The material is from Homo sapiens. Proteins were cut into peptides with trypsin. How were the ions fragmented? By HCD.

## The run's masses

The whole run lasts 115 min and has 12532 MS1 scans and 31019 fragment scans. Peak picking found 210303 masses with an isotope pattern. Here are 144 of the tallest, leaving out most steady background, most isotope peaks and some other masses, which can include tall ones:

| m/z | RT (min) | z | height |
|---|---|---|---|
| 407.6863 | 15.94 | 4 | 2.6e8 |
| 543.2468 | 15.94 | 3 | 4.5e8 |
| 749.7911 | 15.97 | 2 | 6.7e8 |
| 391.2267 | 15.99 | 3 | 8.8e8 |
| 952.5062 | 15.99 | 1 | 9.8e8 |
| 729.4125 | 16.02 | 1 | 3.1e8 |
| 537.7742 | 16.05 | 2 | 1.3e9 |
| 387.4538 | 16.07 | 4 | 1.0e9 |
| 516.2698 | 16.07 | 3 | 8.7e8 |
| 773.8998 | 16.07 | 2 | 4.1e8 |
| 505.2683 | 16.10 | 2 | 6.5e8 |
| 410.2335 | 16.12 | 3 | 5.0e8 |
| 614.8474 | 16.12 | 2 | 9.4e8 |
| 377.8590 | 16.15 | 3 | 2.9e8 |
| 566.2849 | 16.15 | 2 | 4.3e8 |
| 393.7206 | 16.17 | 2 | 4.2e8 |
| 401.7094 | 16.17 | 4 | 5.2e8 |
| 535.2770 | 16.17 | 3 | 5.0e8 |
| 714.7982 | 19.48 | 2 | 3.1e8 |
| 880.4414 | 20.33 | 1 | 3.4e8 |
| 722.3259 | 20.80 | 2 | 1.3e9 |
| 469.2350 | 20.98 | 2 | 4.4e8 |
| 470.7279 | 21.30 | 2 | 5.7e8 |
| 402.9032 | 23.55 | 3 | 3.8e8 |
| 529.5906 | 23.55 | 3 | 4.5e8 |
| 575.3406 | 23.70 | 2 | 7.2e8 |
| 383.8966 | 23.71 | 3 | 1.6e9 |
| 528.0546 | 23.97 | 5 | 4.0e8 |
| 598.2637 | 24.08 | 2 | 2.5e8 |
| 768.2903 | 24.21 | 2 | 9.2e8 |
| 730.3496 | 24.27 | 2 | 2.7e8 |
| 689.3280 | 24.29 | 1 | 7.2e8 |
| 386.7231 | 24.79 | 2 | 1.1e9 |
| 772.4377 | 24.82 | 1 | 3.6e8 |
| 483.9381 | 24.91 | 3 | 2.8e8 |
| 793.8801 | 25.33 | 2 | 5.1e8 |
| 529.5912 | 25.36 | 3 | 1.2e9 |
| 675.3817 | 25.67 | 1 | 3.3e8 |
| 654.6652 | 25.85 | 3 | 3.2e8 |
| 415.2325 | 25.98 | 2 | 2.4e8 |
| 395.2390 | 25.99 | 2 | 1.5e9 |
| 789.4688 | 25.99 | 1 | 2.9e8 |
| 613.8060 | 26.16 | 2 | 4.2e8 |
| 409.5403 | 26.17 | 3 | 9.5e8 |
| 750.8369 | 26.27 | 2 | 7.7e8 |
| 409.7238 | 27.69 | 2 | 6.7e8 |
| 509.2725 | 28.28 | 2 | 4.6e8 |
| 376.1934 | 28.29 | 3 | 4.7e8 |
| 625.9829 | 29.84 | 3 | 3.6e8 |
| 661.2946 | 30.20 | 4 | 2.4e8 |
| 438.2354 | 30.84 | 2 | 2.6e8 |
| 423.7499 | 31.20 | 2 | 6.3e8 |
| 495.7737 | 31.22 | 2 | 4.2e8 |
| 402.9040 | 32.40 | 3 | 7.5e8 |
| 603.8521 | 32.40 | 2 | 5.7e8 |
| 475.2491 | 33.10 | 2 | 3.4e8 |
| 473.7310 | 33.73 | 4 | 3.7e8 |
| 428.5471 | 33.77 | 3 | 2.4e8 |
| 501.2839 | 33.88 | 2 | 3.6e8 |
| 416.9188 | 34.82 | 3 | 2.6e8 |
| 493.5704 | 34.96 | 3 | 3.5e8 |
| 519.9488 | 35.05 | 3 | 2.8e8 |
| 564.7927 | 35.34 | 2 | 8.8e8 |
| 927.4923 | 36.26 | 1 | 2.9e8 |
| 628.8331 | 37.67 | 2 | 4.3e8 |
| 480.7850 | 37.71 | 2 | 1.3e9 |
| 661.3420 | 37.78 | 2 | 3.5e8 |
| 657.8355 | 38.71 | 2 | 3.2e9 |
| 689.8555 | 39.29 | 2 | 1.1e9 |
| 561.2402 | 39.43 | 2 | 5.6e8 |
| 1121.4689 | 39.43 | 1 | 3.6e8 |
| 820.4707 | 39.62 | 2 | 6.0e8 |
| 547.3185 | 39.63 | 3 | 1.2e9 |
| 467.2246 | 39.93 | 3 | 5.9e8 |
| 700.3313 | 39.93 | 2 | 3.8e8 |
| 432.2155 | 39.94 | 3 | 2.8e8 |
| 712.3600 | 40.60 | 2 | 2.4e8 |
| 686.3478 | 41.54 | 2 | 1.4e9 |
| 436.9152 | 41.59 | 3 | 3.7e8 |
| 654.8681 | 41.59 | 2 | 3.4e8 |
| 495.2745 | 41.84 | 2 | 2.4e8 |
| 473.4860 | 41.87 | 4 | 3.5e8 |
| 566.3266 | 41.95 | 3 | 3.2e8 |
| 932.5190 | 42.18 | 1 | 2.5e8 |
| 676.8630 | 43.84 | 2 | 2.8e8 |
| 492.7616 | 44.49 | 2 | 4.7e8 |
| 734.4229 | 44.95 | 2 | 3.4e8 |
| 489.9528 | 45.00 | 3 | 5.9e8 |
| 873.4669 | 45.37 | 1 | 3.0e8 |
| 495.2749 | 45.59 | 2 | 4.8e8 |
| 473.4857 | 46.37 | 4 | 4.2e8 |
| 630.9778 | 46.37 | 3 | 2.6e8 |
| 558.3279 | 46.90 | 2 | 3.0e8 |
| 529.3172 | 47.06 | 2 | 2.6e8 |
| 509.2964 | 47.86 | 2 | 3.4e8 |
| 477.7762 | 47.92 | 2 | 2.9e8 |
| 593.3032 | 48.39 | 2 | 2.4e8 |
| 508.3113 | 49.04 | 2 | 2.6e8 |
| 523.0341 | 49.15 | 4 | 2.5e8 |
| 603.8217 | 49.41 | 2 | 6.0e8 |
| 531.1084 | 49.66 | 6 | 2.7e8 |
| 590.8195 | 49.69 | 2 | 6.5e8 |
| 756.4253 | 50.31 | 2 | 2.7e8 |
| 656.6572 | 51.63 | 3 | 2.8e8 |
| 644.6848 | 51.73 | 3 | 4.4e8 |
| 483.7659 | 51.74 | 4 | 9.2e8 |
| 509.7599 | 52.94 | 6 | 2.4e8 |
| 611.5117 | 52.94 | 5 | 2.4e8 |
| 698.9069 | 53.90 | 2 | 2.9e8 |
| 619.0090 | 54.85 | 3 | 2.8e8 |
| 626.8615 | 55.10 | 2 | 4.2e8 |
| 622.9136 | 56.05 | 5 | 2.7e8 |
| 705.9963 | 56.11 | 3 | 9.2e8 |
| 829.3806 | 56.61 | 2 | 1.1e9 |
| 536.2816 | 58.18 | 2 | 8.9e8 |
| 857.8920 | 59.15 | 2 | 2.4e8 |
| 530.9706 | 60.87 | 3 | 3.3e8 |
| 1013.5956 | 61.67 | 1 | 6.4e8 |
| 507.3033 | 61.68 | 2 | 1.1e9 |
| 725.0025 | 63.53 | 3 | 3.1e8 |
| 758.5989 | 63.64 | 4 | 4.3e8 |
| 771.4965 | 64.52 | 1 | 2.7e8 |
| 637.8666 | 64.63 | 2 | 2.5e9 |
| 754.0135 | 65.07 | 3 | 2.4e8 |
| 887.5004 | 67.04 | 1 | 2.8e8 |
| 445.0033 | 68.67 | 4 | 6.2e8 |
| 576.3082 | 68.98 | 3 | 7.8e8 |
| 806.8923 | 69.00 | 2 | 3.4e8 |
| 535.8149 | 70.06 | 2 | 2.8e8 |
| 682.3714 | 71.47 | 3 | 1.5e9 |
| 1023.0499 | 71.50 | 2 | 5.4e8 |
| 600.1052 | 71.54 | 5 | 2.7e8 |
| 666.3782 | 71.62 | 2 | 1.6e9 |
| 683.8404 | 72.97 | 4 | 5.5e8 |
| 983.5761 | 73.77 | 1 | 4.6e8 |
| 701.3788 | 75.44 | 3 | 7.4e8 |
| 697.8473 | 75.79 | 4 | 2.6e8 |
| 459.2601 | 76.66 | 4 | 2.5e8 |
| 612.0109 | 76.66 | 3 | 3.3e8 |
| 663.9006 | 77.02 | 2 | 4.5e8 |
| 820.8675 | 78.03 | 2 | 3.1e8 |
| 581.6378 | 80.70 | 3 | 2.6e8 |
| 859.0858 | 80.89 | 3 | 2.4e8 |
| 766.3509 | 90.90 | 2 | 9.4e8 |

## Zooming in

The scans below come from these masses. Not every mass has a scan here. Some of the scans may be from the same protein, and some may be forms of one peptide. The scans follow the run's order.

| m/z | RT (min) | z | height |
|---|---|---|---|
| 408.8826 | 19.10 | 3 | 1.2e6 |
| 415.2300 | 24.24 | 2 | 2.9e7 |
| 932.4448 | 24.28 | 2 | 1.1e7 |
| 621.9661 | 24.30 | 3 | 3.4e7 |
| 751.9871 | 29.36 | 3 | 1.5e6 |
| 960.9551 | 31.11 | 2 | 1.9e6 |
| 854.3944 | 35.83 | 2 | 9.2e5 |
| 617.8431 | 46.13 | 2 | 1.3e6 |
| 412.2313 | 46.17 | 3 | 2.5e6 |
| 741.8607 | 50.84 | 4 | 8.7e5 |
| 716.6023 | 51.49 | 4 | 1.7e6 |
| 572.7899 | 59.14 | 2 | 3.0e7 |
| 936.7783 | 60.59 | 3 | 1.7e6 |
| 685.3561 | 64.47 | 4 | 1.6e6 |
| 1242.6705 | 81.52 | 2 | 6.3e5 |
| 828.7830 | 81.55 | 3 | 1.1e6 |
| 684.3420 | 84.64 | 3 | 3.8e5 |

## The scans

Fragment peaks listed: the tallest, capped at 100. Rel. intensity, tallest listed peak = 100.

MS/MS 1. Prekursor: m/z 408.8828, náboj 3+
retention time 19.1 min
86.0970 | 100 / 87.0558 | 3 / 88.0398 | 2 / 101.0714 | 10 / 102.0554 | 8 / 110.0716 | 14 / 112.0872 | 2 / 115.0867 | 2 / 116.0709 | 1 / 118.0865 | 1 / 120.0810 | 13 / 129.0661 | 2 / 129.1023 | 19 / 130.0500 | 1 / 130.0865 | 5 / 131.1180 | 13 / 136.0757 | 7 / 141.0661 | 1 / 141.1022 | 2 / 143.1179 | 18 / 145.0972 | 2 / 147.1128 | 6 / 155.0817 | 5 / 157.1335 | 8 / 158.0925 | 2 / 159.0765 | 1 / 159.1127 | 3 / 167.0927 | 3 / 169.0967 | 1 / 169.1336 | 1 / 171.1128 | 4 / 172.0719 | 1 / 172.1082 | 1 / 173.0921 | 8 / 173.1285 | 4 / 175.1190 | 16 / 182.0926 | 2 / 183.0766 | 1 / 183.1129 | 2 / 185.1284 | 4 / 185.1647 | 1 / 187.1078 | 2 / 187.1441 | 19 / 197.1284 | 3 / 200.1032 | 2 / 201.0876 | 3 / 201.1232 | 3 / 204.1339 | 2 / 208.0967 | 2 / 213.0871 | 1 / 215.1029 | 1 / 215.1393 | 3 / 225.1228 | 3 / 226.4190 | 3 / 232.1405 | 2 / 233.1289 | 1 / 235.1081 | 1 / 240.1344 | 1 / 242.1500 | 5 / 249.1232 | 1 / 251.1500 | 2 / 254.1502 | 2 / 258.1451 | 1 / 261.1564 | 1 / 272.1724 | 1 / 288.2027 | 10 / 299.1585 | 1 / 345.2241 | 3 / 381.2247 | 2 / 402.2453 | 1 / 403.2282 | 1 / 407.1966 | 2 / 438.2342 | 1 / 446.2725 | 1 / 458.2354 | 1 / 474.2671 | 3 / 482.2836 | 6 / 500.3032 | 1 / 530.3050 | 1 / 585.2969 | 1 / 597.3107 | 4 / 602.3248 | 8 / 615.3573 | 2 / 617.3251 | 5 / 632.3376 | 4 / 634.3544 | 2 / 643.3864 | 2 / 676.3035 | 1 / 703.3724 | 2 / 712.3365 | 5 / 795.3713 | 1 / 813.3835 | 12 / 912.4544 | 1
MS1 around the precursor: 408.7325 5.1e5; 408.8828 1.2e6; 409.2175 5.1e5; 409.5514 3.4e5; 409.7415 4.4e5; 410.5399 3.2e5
Fragment matches: 175.1190: y1 +R, 288.2027: y2 +I, 482.2836: y3 +H(cam), 597.3107: y4 +D, 299.1585: y4++, 712.3365: y5 +D, 813.3835: y6 +T, 407.1966: y6++, 912.4544: y7 +V, 242.1500: b2 +LQ, 158.0925: y1-NH3, 233.1289: y3-NH3++, 795.3713: y6-H2O, 225.1228: b2-NH3, 143.1179: AV-CO internal, 171.1128: AV internal, 172.1082: QA-CO internal, 173.1285: VT-CO internal, 183.1129: VT-H2O internal, 200.1032: QA internal, 201.1232: VT internal, 86.0970: imm L/I, 88.0398: imm D, 101.0714: imm Q, 110.0716: imm H, 112.0872: imm R-NH3
Top hit: LQAVTDDH(cam)IR, 0.75

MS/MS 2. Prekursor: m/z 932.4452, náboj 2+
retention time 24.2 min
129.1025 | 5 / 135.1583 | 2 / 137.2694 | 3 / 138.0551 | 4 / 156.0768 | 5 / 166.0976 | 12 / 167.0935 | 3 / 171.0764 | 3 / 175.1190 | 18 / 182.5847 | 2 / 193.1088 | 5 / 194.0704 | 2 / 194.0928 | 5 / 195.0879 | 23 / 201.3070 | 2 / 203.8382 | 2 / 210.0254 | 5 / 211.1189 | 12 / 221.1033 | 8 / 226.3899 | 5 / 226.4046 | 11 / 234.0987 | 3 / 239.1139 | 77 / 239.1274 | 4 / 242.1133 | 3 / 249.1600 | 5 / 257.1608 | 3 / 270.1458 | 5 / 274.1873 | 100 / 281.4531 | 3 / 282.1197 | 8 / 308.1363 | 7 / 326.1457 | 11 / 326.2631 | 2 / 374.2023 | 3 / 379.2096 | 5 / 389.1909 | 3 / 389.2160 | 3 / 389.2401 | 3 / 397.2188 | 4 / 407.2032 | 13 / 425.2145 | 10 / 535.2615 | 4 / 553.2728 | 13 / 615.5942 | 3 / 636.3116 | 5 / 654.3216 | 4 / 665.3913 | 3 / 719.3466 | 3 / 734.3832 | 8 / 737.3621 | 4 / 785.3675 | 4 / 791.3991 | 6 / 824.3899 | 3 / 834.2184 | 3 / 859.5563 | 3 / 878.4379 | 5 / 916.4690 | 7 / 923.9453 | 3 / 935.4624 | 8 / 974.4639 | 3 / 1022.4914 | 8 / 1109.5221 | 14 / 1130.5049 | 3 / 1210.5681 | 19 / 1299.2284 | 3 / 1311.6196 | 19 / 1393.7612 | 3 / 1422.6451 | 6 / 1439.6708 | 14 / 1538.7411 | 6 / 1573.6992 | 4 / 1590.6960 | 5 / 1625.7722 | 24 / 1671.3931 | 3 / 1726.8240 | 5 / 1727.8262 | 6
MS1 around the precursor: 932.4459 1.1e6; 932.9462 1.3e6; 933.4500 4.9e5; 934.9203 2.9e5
Fragment matches: 175.1190: y1 +R, 274.1873: y2 +V, 389.2160: y3 +D, 734.3832: y6 +PFT, 791.3991: y7 +G, 878.4379: y8 +S, 935.4624: y9 +G, 1022.4914: y10 +S, 1109.5221: y11 +S, 1210.5681: y12 +T, 1311.6196: y13 +T, 1439.6708: y14 +Q, 1538.7411: y15 +V, 1625.7722: y16 +S, 1726.8240: y17 +T, 239.1139: b2 +HT, 326.1457: b3 +S, 425.2145: b4 +V, 553.2728: b5 +Q, 654.3216: b6 +T, 1130.5049: b12, 1590.6960: b16, 257.1608: y2-NH3, 1422.6451: y14-NH3, 221.1033: b2-H2O, 308.1363: b3-H2O, 407.2032: b4-H2O, 535.2615: b5-H2O, 636.3116: b6-H2O, 737.3621: b7-H2O, 824.3899: b8-H2O, 211.1189: a2, 397.2188: a4, 242.1133: SGP internal, 1727.8262: y17 isotope
Top hit: HTSVQTTSSGSGPFTDVR, 0.99

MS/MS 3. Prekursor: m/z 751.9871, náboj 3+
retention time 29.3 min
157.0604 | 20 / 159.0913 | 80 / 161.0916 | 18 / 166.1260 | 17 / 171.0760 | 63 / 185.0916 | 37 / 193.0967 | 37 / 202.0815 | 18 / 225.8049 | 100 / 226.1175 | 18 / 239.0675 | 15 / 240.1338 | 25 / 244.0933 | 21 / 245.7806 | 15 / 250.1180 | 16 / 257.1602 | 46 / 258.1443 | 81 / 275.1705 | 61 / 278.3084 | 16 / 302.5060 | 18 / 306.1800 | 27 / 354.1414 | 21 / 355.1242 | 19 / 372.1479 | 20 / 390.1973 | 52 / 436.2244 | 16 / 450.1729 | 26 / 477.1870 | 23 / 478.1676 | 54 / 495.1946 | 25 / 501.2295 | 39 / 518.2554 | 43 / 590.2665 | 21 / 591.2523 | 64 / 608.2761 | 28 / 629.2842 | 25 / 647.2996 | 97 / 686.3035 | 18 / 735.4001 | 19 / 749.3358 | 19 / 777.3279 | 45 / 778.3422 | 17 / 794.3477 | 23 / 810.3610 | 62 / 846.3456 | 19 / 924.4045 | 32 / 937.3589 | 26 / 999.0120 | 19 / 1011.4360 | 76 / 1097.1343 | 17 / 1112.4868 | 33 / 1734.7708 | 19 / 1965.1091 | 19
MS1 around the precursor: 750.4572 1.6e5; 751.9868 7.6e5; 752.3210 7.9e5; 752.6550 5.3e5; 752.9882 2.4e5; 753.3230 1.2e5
Fragment matches: 275.1705: y2 +QK, 390.1973: y3 +D, 518.2554: y4 +Q, 647.2996: y5 +E, 810.3610: y6 +Y, 924.4045: y7 +N, 1011.4360: y8 +S, 1112.4868: y9 +T, 244.0933: b2 +QD, 495.1946: b4 +GH(cam), 608.2761: b5 +L, 257.1602: y2-H2O, 258.1443: y2-NH3, 501.2295: y4-NH3, 629.2842: y5-H2O, 477.1870: b4-H2O, 478.1676: b4-NH3, 590.2665: b5-H2O, 591.2523: b5-NH3, 777.3279: b6-NH3, 937.3589: b7-NH3, 202.0815: SN internal, 372.1479: QDQ internal, 159.0913: imm W
Top hit: QDGH(cam)LWC(cam)STTSNYEQDQK, 0.60; alternatively (cam)-QDGHLWC(cam)STTSNYEQDQK, 0.10

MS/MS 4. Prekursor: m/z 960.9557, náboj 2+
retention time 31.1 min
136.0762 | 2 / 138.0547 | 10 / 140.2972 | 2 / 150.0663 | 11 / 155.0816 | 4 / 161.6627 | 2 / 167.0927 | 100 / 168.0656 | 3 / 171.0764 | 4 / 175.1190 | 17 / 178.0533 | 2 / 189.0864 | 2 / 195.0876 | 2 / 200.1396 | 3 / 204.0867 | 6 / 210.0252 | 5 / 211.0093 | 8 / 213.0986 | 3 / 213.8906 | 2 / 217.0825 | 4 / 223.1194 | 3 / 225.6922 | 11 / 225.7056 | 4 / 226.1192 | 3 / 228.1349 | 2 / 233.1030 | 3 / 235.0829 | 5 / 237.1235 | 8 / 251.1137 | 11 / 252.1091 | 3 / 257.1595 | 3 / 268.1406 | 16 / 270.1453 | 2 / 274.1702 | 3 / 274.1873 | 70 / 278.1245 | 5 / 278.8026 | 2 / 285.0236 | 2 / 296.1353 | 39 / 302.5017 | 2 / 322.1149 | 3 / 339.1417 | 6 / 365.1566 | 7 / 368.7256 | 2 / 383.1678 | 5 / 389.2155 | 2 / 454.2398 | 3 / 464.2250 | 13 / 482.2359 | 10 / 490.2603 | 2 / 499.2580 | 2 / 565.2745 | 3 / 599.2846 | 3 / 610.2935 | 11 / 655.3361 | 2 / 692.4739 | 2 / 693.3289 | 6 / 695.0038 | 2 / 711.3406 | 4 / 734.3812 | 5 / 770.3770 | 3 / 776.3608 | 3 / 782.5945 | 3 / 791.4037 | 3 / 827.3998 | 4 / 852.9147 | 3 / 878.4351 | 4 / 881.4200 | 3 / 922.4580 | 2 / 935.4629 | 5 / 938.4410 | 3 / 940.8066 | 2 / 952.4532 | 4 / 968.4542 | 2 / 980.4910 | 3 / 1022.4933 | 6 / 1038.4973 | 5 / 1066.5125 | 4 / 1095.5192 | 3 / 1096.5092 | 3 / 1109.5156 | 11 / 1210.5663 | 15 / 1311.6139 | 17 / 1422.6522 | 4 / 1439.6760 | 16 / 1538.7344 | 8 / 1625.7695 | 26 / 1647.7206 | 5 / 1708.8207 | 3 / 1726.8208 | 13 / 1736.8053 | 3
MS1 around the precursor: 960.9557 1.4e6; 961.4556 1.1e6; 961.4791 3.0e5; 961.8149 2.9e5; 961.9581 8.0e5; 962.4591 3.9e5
Relative to scan 2, this peptide measures about 57.02 Da heavier. Recurring here: that scan's y10, y11, y12, y13, y14, y15, y16 and y17. Shifted by that mass: that scan's b2 to 296.1353, b3 to 383.1678, b4 to 482.2359, b5 to 610.2935, b6 to 711.3406.
Fragment matches: 175.1190: y1 +R, 274.1873: y2 +V, 389.2155: y3 +D, 490.2603: y4 +T, 734.3812: y6 +PF, 791.4037: y7 +G, 878.4351: y8 +S, 935.4629: y9 +G, 1022.4933: y10 +S, 1109.5156: y11 +S, 1210.5663: y12 +T, 1311.6139: y13 +T, 1439.6760: y14 +Q, 1538.7344: y15 +V, 1625.7695: y16 +S, 1726.8208: y17 +T, 195.0876: b1 +(cam)-H, 296.1353: b2 +T, 383.1678: b3 +S, 482.2359: b4 +V, 610.2935: b5 +Q, 711.3406: b6 +T, 1647.7206: b16, 257.1595: y2-NH3, 1422.6522: y14-NH3, 1708.8207: y17-H2O, 278.1245: b2-H2O, 365.1566: b3-H2O, 464.2250: b4-H2O, 693.3289: b6-H2O, 167.0927: a1, 268.1406: a2, 454.2398: a4, 155.0816: GP internal, 171.0764: TS-H2O internal, 189.0864: TS internal, 200.1396: VQ-CO internal, 217.0825: TD internal, 228.1349: VQ internal
Top hit: (cam)-HTSVQTTSSGSGPFTDVR, 0.70; alternatively H(cam)TSVQTTSSGSGPFTDVR, 0.15

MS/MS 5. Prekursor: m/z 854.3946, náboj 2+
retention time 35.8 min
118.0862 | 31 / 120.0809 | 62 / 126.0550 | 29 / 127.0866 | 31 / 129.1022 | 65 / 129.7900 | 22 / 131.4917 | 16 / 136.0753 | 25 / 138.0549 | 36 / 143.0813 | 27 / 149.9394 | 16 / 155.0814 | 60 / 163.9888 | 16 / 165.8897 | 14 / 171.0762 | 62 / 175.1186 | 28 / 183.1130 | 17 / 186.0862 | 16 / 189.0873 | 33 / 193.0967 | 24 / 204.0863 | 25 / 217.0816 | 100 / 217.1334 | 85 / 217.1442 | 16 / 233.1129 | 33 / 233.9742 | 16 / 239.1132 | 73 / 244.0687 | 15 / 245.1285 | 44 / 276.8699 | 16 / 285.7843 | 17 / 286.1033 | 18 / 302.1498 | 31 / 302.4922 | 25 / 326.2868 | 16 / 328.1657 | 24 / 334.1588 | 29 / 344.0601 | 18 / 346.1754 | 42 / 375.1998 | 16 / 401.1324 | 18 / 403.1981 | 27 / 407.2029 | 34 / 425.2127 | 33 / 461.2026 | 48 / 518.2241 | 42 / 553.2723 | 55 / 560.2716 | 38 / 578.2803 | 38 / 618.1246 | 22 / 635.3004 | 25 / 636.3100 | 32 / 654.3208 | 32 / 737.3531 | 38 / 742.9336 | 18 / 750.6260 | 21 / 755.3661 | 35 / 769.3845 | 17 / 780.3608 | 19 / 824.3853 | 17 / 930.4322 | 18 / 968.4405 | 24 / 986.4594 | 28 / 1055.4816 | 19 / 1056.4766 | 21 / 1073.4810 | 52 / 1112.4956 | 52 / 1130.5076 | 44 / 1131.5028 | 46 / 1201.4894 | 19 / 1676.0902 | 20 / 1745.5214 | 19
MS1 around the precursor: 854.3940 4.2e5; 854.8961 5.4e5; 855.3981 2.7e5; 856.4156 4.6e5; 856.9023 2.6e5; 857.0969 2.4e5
Relative to scan 2, this peptide measures about 156.10 Da lighter. The peaks in common include that scan's b2, b4, b5, b6 and b12. Shifted by that mass: scan 2's y2 to 118.0862 (y1 here), y3 to 233.1129 (y2 here), y6 to 578.2803 (y5 here), y7 to 635.3004 (y6 here).
Fragment matches: 118.0862: y1 +V, 233.1129: y2 +D, 334.1588: y3 +T, 578.2803: y5 +PF, 635.3004: y6 +G, 239.1132: b2 +HT, 425.2127: b4 +SV, 553.2723: b5 +Q, 654.3208: b6 +T, 755.3661: b7 +T, 986.4594: b10 +SSG, 1073.4810: b11 +S, 1130.5076: b12 +G, 560.2716: y5-H2O, 407.2029: b4-H2O, 636.3100: b6-H2O, 737.3531: b7-H2O, 824.3853: b8-H2O, 968.4405: b10-H2O, 1055.4816: b11-H2O, 1112.4956: b12-H2O, 302.1498: GPF internal, 328.1657: PFT-H2O internal, 346.1754: PFT internal, 403.1981: GPFT internal, 461.2026: PFTD internal, 120.0809: imm F, 1056.4766: b11-H2O isotope, 1131.5028: b12 isotope
Top hit: HTSVQTTSSGSGPFTDV, 0.99

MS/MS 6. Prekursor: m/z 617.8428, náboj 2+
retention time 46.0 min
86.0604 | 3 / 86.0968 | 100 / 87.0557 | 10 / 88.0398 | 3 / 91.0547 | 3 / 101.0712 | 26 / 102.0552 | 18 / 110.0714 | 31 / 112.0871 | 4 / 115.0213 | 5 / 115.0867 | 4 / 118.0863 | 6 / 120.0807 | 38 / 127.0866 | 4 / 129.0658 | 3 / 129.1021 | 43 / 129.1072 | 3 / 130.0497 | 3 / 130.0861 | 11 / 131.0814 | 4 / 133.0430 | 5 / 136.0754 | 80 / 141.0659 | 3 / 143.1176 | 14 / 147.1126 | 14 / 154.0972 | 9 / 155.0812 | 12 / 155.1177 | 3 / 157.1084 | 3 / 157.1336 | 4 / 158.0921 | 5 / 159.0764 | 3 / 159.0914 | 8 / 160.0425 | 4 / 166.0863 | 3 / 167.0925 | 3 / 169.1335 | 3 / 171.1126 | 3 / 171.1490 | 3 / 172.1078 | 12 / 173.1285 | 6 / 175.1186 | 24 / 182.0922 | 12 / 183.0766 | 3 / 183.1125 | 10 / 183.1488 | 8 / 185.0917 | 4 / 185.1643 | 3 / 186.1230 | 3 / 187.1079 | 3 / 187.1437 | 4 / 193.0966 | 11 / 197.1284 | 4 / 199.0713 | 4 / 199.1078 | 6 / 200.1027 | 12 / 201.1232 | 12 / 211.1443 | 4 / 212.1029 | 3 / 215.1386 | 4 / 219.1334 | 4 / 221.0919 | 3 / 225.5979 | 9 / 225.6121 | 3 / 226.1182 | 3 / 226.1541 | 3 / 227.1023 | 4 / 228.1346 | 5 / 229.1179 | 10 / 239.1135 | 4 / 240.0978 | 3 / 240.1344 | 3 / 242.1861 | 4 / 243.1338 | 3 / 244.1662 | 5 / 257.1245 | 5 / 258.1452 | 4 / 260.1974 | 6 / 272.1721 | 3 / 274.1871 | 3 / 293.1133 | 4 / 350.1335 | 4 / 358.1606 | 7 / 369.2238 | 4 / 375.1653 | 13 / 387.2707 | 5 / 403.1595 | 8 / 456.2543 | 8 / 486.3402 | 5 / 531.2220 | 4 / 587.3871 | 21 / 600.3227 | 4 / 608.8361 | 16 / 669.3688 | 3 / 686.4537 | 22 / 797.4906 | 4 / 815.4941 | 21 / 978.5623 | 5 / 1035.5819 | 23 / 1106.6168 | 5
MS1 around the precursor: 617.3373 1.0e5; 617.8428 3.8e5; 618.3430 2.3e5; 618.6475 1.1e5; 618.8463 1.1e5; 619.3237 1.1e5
Fragment matches: 175.1186: y1 +R, 274.1871: y2 +V, 387.2707: y3 +L, 486.3402: y4 +V, 587.3871: y5 +T, 686.4537: y6 +V, 815.4941: y7 +E, 978.5623: y8 +Y, 1035.5819: y9 +G, 1106.6168: y10 +A, 200.1027: b2 +QA, 257.1245: b3 +G, 157.1084: y1-H2O, 158.0921: y1-NH3, 797.4906: y7-H2O, 182.0922: b2-H2O, 183.0766: b2-NH3, 239.1135: b3-H2O, 240.0978: b3-NH3, 403.1595: b4-NH3, 531.2220: b5-H2O, 101.0712: a1, 172.1078: a2, 608.8361: precursor-H2O++, 129.0658: AG internal, 173.1285: VT-CO internal, 183.1125: VT-H2O internal, 193.0966: GY-CO internal, 201.1232: VT internal, 221.0919: GY internal, 229.1179: EV internal, 293.1133: YE internal, 350.1335: GYE internal, 86.0968: imm L/I, 102.0552: imm E, 112.0871: imm R-NH3, 136.0754: imm Y
Top hit: QAGYEVTVLVR, 0.99

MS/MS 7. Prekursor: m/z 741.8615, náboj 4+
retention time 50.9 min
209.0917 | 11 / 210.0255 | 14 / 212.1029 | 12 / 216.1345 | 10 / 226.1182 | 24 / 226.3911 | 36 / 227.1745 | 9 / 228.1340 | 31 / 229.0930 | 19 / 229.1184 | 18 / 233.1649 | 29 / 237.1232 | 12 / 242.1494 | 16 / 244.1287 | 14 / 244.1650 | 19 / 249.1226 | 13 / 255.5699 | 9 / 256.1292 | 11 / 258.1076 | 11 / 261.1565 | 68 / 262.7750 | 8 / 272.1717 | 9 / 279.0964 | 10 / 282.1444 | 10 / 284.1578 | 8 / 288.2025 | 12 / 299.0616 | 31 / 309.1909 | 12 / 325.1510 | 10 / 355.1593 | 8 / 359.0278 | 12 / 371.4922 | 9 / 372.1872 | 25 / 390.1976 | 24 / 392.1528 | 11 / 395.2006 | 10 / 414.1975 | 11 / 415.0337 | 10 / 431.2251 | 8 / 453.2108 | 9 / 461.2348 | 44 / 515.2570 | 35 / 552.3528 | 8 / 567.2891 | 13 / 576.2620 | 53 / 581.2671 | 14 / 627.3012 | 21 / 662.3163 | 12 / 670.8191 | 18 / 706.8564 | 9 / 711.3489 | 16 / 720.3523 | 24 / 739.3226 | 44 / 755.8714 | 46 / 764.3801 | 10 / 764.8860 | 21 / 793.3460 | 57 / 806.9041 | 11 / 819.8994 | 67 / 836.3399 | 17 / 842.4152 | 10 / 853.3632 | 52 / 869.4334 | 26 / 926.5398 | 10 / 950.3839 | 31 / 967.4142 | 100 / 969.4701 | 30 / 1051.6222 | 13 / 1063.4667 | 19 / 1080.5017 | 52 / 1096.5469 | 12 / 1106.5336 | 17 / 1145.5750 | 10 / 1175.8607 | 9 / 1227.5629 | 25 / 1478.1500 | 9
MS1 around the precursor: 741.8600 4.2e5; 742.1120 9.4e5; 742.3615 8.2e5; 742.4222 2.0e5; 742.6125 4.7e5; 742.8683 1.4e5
Fragment matches: 261.1565: y2 +NK, 390.1976: y3 +E, 461.2348: y4 +A, 576.2620: y5 +D, 739.3226: y6 +Y, 853.3632: y7 +N, 967.4142: y8 +N, 1080.5017: y9 +L, 1227.5629: y10 +F, 515.2570: b4, 969.4701: b8, 1106.5336: b9 +H, 627.3012: b10++ +F, 670.8191: b11++ +S, 720.3523: b12++ +V, 755.8714: b13++ +A, 819.8994: b14++ +Q, 869.4334: b15++ +V, 244.1287: y2-NH3, 372.1872: y3-H2O, 836.3399: y7-NH3, 950.3839: y8-NH3, 1063.4667: y9-NH3, 249.1226: b4-H2O++, 711.3489: b12-H2O++, 228.1340: QV internal, 229.0930: NN internal, 258.1076: QE internal, 279.0964: YD internal, 355.1593: QEP internal, 392.1528: NNY internal
Top hit: RTQEPTQQHFSVAQVFLNNYDAENK, 0.99

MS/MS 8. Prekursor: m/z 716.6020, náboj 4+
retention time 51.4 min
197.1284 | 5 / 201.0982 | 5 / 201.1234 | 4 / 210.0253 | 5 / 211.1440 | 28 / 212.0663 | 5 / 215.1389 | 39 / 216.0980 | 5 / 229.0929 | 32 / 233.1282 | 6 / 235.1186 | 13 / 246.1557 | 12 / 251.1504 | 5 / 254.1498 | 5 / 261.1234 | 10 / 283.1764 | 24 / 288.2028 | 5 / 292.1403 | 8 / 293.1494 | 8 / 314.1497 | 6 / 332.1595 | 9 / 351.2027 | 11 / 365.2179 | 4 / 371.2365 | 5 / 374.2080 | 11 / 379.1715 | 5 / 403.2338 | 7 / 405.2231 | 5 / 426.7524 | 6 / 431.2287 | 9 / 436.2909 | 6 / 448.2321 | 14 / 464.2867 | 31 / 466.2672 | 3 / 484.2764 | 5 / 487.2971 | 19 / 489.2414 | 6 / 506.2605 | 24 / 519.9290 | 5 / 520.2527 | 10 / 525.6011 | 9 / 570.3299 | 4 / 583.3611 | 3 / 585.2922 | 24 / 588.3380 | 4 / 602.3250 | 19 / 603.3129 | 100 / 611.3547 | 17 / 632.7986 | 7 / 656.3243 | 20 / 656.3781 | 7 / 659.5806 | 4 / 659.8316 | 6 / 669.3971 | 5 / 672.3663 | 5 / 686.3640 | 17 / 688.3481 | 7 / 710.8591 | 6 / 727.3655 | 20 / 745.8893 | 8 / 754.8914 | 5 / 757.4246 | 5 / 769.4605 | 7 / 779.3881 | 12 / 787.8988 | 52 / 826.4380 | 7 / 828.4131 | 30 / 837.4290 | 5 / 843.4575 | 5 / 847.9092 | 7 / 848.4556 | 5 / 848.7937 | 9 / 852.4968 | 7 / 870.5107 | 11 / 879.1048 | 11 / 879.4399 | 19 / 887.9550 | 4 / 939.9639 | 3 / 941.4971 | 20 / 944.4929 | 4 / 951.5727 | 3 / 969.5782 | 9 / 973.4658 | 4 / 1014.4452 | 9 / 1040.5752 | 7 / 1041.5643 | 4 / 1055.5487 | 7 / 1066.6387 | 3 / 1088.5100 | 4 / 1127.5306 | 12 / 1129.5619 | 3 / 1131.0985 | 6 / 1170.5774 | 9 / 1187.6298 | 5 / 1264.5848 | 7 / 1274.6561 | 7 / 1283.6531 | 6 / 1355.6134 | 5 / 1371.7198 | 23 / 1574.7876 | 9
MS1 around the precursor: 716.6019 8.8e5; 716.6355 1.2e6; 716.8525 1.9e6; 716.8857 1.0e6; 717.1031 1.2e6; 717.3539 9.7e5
Fragment matches: 288.2028: y2 +LR, 448.2321: y3 +C(cam), 585.2922: y4 +H, 293.1494: y4++, 656.3243: y5 +A, 727.3655: y6 +A, 828.4131: y7 +T, 941.4971: y8 +L, 1187.6298: y10 +FV, 1274.6561: y11 +S, 1371.7198: y12 +P, 686.3640: y12++, 754.8914: y13++ +H, 879.1048: y24+++, 659.5806: y24++++, 229.0929: b2 +(cam)-GN, 1355.6134: b13, 745.8893: y13-H2O++, 212.0663: b2-NH3, 201.0982: a2, 216.0980: GGT internal, 314.1497: PSF-H2O internal, 332.1595: PSF internal, 379.1715: PGSH internal, 431.2287: PSFV internal, 659.8316: y24++++ isotope, 879.4399: y24+++ isotope
Top hit: (cam)-GNPGSHFC(cam)GGTLIHPSFVLTAAHC(cam)LR, 0.60

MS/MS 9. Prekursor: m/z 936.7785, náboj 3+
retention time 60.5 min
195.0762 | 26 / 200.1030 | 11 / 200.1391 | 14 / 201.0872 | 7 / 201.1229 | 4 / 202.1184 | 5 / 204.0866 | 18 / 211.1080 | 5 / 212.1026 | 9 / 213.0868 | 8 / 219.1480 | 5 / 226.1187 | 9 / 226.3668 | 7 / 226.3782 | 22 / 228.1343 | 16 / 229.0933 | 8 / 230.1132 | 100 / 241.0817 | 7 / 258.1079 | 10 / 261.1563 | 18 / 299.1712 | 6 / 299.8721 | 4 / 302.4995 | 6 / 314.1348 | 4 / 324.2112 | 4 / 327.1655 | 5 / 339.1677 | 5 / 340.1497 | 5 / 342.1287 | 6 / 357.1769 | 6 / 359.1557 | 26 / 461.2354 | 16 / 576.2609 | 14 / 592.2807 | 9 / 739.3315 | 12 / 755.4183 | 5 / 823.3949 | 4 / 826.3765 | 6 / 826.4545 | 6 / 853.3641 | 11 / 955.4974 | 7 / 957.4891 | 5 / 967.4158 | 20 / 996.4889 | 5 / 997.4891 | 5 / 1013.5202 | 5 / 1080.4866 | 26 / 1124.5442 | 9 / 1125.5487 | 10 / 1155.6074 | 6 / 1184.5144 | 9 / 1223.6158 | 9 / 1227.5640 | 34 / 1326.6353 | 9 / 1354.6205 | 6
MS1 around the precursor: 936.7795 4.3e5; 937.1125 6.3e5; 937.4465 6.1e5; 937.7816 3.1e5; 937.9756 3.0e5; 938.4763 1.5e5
Compared with scan 7, this peptide measures about 156.10 Da lighter. The peaks in common include that scan's y2, y4, y5, y6, y7, y8, y9 and y10. Shifted by that mass: that scan's b4 to 359.1557 (b3 here).
Fragment matches: 261.1563: y2 +NK, 461.2354: y4 +AE, 576.2609: y5 +D, 739.3315: y6 +Y, 853.3641: y7 +N, 967.4158: y8 +N, 1080.4866: y9 +L, 1227.5640: y10 +F, 1326.6353: y11 +V, 230.1132: b2 +TQ, 359.1557: b3 +E, 1184.5144: b10, 1354.6205: b12 +VA, 212.1026: b2-H2O, 213.0868: b2-NH3, 342.1287: b3-NH3, 202.1184: a2, 200.1030: AQ internal, 200.1391: QV-CO internal, 201.0872: AE internal, 228.1343: QV internal, 229.0933: NN internal, 258.1079: QE internal, 299.1712: VAQ internal, 327.1655: PTQ internal, 592.2807: PTQQH internal
Top hit: TQEPTQQHFSVAQVFLNNYDAENK, 0.99

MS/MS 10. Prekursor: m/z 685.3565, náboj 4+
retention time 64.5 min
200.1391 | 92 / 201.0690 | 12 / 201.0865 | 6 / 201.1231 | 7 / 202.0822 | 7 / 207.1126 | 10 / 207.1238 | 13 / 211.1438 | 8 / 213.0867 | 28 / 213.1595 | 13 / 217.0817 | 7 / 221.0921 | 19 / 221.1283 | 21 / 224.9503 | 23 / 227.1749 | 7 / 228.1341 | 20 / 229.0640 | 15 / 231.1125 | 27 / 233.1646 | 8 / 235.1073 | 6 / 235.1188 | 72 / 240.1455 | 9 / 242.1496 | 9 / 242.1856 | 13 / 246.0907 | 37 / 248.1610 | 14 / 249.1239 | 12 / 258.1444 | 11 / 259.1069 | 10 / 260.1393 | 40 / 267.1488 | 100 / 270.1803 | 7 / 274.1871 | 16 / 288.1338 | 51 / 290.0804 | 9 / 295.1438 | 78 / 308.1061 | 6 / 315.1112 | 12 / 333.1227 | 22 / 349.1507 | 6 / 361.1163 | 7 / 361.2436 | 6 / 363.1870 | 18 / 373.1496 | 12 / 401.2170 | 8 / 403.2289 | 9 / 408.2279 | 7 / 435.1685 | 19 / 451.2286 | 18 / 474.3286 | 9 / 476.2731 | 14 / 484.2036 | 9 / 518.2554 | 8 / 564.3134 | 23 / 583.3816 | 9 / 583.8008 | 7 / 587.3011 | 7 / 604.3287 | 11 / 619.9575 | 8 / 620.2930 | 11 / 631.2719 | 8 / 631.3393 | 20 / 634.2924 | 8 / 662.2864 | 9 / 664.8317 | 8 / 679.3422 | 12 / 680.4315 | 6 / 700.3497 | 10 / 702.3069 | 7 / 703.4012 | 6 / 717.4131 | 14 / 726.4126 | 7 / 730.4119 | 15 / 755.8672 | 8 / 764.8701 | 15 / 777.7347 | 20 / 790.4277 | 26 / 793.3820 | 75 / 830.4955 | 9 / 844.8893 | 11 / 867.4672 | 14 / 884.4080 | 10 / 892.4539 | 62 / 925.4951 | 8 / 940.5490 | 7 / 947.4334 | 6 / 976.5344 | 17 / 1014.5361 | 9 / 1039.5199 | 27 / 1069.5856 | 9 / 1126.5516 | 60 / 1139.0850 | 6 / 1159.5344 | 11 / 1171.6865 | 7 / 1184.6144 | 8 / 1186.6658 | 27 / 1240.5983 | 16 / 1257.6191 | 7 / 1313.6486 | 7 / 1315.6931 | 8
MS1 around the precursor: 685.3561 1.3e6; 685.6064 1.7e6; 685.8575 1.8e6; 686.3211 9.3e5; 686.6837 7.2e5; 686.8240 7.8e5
Fragment matches: 363.1870: y3 +SEK, 476.2731: y4 +L, 604.3287: y5 +Q, 717.4131: y6 +L, 830.4955: y7 +L, 1171.6865: y10 +DLL, 925.4951: y16++, 1139.0850: y20++, 228.1341: b2 +(cam)-AV, 258.1444: y2-H2O, 587.3011: y5-NH3, 200.1391: a2
Top hit: (cam)-AVPHPDSQPDTIDHDLLLLQLSEK, 0.40

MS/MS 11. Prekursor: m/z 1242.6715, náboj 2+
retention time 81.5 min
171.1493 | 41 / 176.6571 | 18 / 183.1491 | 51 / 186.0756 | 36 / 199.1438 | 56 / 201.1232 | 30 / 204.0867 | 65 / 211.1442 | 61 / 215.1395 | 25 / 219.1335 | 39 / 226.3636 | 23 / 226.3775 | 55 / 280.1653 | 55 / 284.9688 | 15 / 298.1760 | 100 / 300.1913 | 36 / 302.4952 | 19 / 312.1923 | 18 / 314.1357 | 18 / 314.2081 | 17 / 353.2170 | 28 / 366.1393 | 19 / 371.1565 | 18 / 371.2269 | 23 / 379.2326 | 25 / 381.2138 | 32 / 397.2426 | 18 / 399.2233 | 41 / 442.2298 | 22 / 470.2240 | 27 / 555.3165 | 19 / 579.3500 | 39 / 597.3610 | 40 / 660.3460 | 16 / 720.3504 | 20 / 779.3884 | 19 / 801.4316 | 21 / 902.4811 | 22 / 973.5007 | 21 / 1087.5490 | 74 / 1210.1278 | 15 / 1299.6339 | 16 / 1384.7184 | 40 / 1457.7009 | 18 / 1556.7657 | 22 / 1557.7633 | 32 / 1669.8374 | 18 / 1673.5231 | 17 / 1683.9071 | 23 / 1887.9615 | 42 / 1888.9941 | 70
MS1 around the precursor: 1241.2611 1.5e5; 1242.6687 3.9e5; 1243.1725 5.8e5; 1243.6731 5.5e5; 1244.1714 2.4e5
Fragment matches: 219.1335: y2 +TV, 801.4316: y8, 1887.9615: y18, 199.1438: b2 +VV, 300.1913: b3 +T, 397.2426: b4 +P, 597.3610: b6 +LS, 1683.9071: b16, 201.1232: y2-H2O, 314.2081: y3-H2O, 379.2326: b4-H2O, 579.3500: b6-H2O, 171.1493: a2, 280.1653: VTP-H2O internal, 298.1760: VTP internal, 312.1923: TPL internal, 314.1357: PDT internal, 371.1565: PDTG internal, 371.2269: TGVL internal, 399.2233: TPLS internal, 470.2240: PDTGV internal, 660.3460: PPTNLH internal
Top hit: VVTPLSPPTNLHLEANPDTGVLTV, 0.90

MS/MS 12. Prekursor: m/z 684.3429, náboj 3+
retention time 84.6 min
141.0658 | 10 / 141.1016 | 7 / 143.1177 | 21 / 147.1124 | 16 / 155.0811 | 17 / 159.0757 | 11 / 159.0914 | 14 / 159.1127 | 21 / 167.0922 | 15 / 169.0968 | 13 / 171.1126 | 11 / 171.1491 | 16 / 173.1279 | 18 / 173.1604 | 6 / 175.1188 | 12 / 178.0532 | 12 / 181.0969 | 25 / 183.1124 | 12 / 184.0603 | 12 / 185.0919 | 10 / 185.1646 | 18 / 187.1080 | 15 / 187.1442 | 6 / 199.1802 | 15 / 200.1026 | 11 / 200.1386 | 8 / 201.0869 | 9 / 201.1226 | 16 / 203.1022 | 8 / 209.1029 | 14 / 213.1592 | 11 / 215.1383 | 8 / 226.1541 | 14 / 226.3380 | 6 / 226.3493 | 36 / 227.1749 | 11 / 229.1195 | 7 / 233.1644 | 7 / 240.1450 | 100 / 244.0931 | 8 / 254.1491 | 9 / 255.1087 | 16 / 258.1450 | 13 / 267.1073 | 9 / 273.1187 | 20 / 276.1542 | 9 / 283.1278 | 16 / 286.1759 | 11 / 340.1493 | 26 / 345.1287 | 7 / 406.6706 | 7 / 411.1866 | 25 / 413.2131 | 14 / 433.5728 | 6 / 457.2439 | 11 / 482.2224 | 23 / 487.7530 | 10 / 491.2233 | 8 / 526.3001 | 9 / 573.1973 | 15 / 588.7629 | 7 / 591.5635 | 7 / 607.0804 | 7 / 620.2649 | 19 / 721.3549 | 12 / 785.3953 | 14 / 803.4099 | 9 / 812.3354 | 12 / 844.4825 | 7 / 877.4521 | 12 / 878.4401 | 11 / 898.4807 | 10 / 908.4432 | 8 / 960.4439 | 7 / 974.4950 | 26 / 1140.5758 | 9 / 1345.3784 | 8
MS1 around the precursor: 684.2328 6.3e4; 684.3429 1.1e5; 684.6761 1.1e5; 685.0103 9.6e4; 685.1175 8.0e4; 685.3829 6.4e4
Fragment matches: 147.1124: y1 +K, 457.2439: y3 +YF, 721.3549: y5 +TY, 974.4950: y8 +PGV, 487.7530: y8++, 273.1187: b2 +(cam)-NT, 491.2233: b4 +FA, 620.2649: b5 +E, 255.1087: b2-H2O
Top hit: (cam)-NTFAEVTGLSPGVTYYFK, 0.40

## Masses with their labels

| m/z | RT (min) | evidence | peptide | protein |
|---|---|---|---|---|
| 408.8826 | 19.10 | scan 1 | LQAVTDDH(cam)IR (uncertain) | BLVRB, if the peptide is right |
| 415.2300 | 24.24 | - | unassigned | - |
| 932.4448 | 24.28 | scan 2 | HTSVQTTSSGSGPFTDVR | FN1 |
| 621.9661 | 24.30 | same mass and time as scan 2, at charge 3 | HTSVQTTSSGSGPFTDVR | FN1 |
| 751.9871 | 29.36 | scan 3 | QDGH(cam)LWC(cam)STTSNYEQDQK (uncertain) | FN1, if the peptide is right |
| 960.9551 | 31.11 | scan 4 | (cam)-HTSVQTTSSGSGPFTDVR (site uncertain) | FN1 |
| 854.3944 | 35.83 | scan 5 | HTSVQTTSSGSGPFTDV | FN1 |
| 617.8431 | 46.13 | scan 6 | QAGYEVTVLVR | BLVRB |
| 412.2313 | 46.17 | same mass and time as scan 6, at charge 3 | QAGYEVTVLVR | BLVRB |
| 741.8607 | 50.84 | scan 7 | RTQEPTQQHFSVAQVFLNNYDAENK | PRTN3 |
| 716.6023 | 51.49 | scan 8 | (cam)-GNPGSHFC(cam)GGTLIHPSFVLTAAHC(cam)LR (uncertain) | PRTN3, if the peptide is right |
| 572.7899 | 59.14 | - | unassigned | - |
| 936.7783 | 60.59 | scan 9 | TQEPTQQHFSVAQVFLNNYDAENK | PRTN3 |
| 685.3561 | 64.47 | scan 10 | (cam)-AVPHPDSQPDTIDHDLLLLQLSEK (only a guess) | CFD, if the peptide is right |
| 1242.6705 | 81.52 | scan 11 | VVTPLSPPTNLHLEANPDTGVLTV | FN1 |
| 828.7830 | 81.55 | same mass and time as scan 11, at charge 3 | VVTPLSPPTNLHLEANPDTGVLTV | FN1 |
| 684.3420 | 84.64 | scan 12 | (cam)-NTFAEVTGLSPGVTYYFK (only a guess) | FN1, if the peptide is right |

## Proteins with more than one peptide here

- Scans 2, 4, 5 and 11: 3 peptides of Fibronectin (FN1, P02751). These scans cover residues 273-290 and 1170-1193 of its 2477 residues. Scans 3 and 12 may belong here too.
- Scans 7 and 9: 2 peptides of Myeloblastin (PRTN3, P24158). These scans cover residues 91-115 of its 256 residues. Scan 8 may belong here too.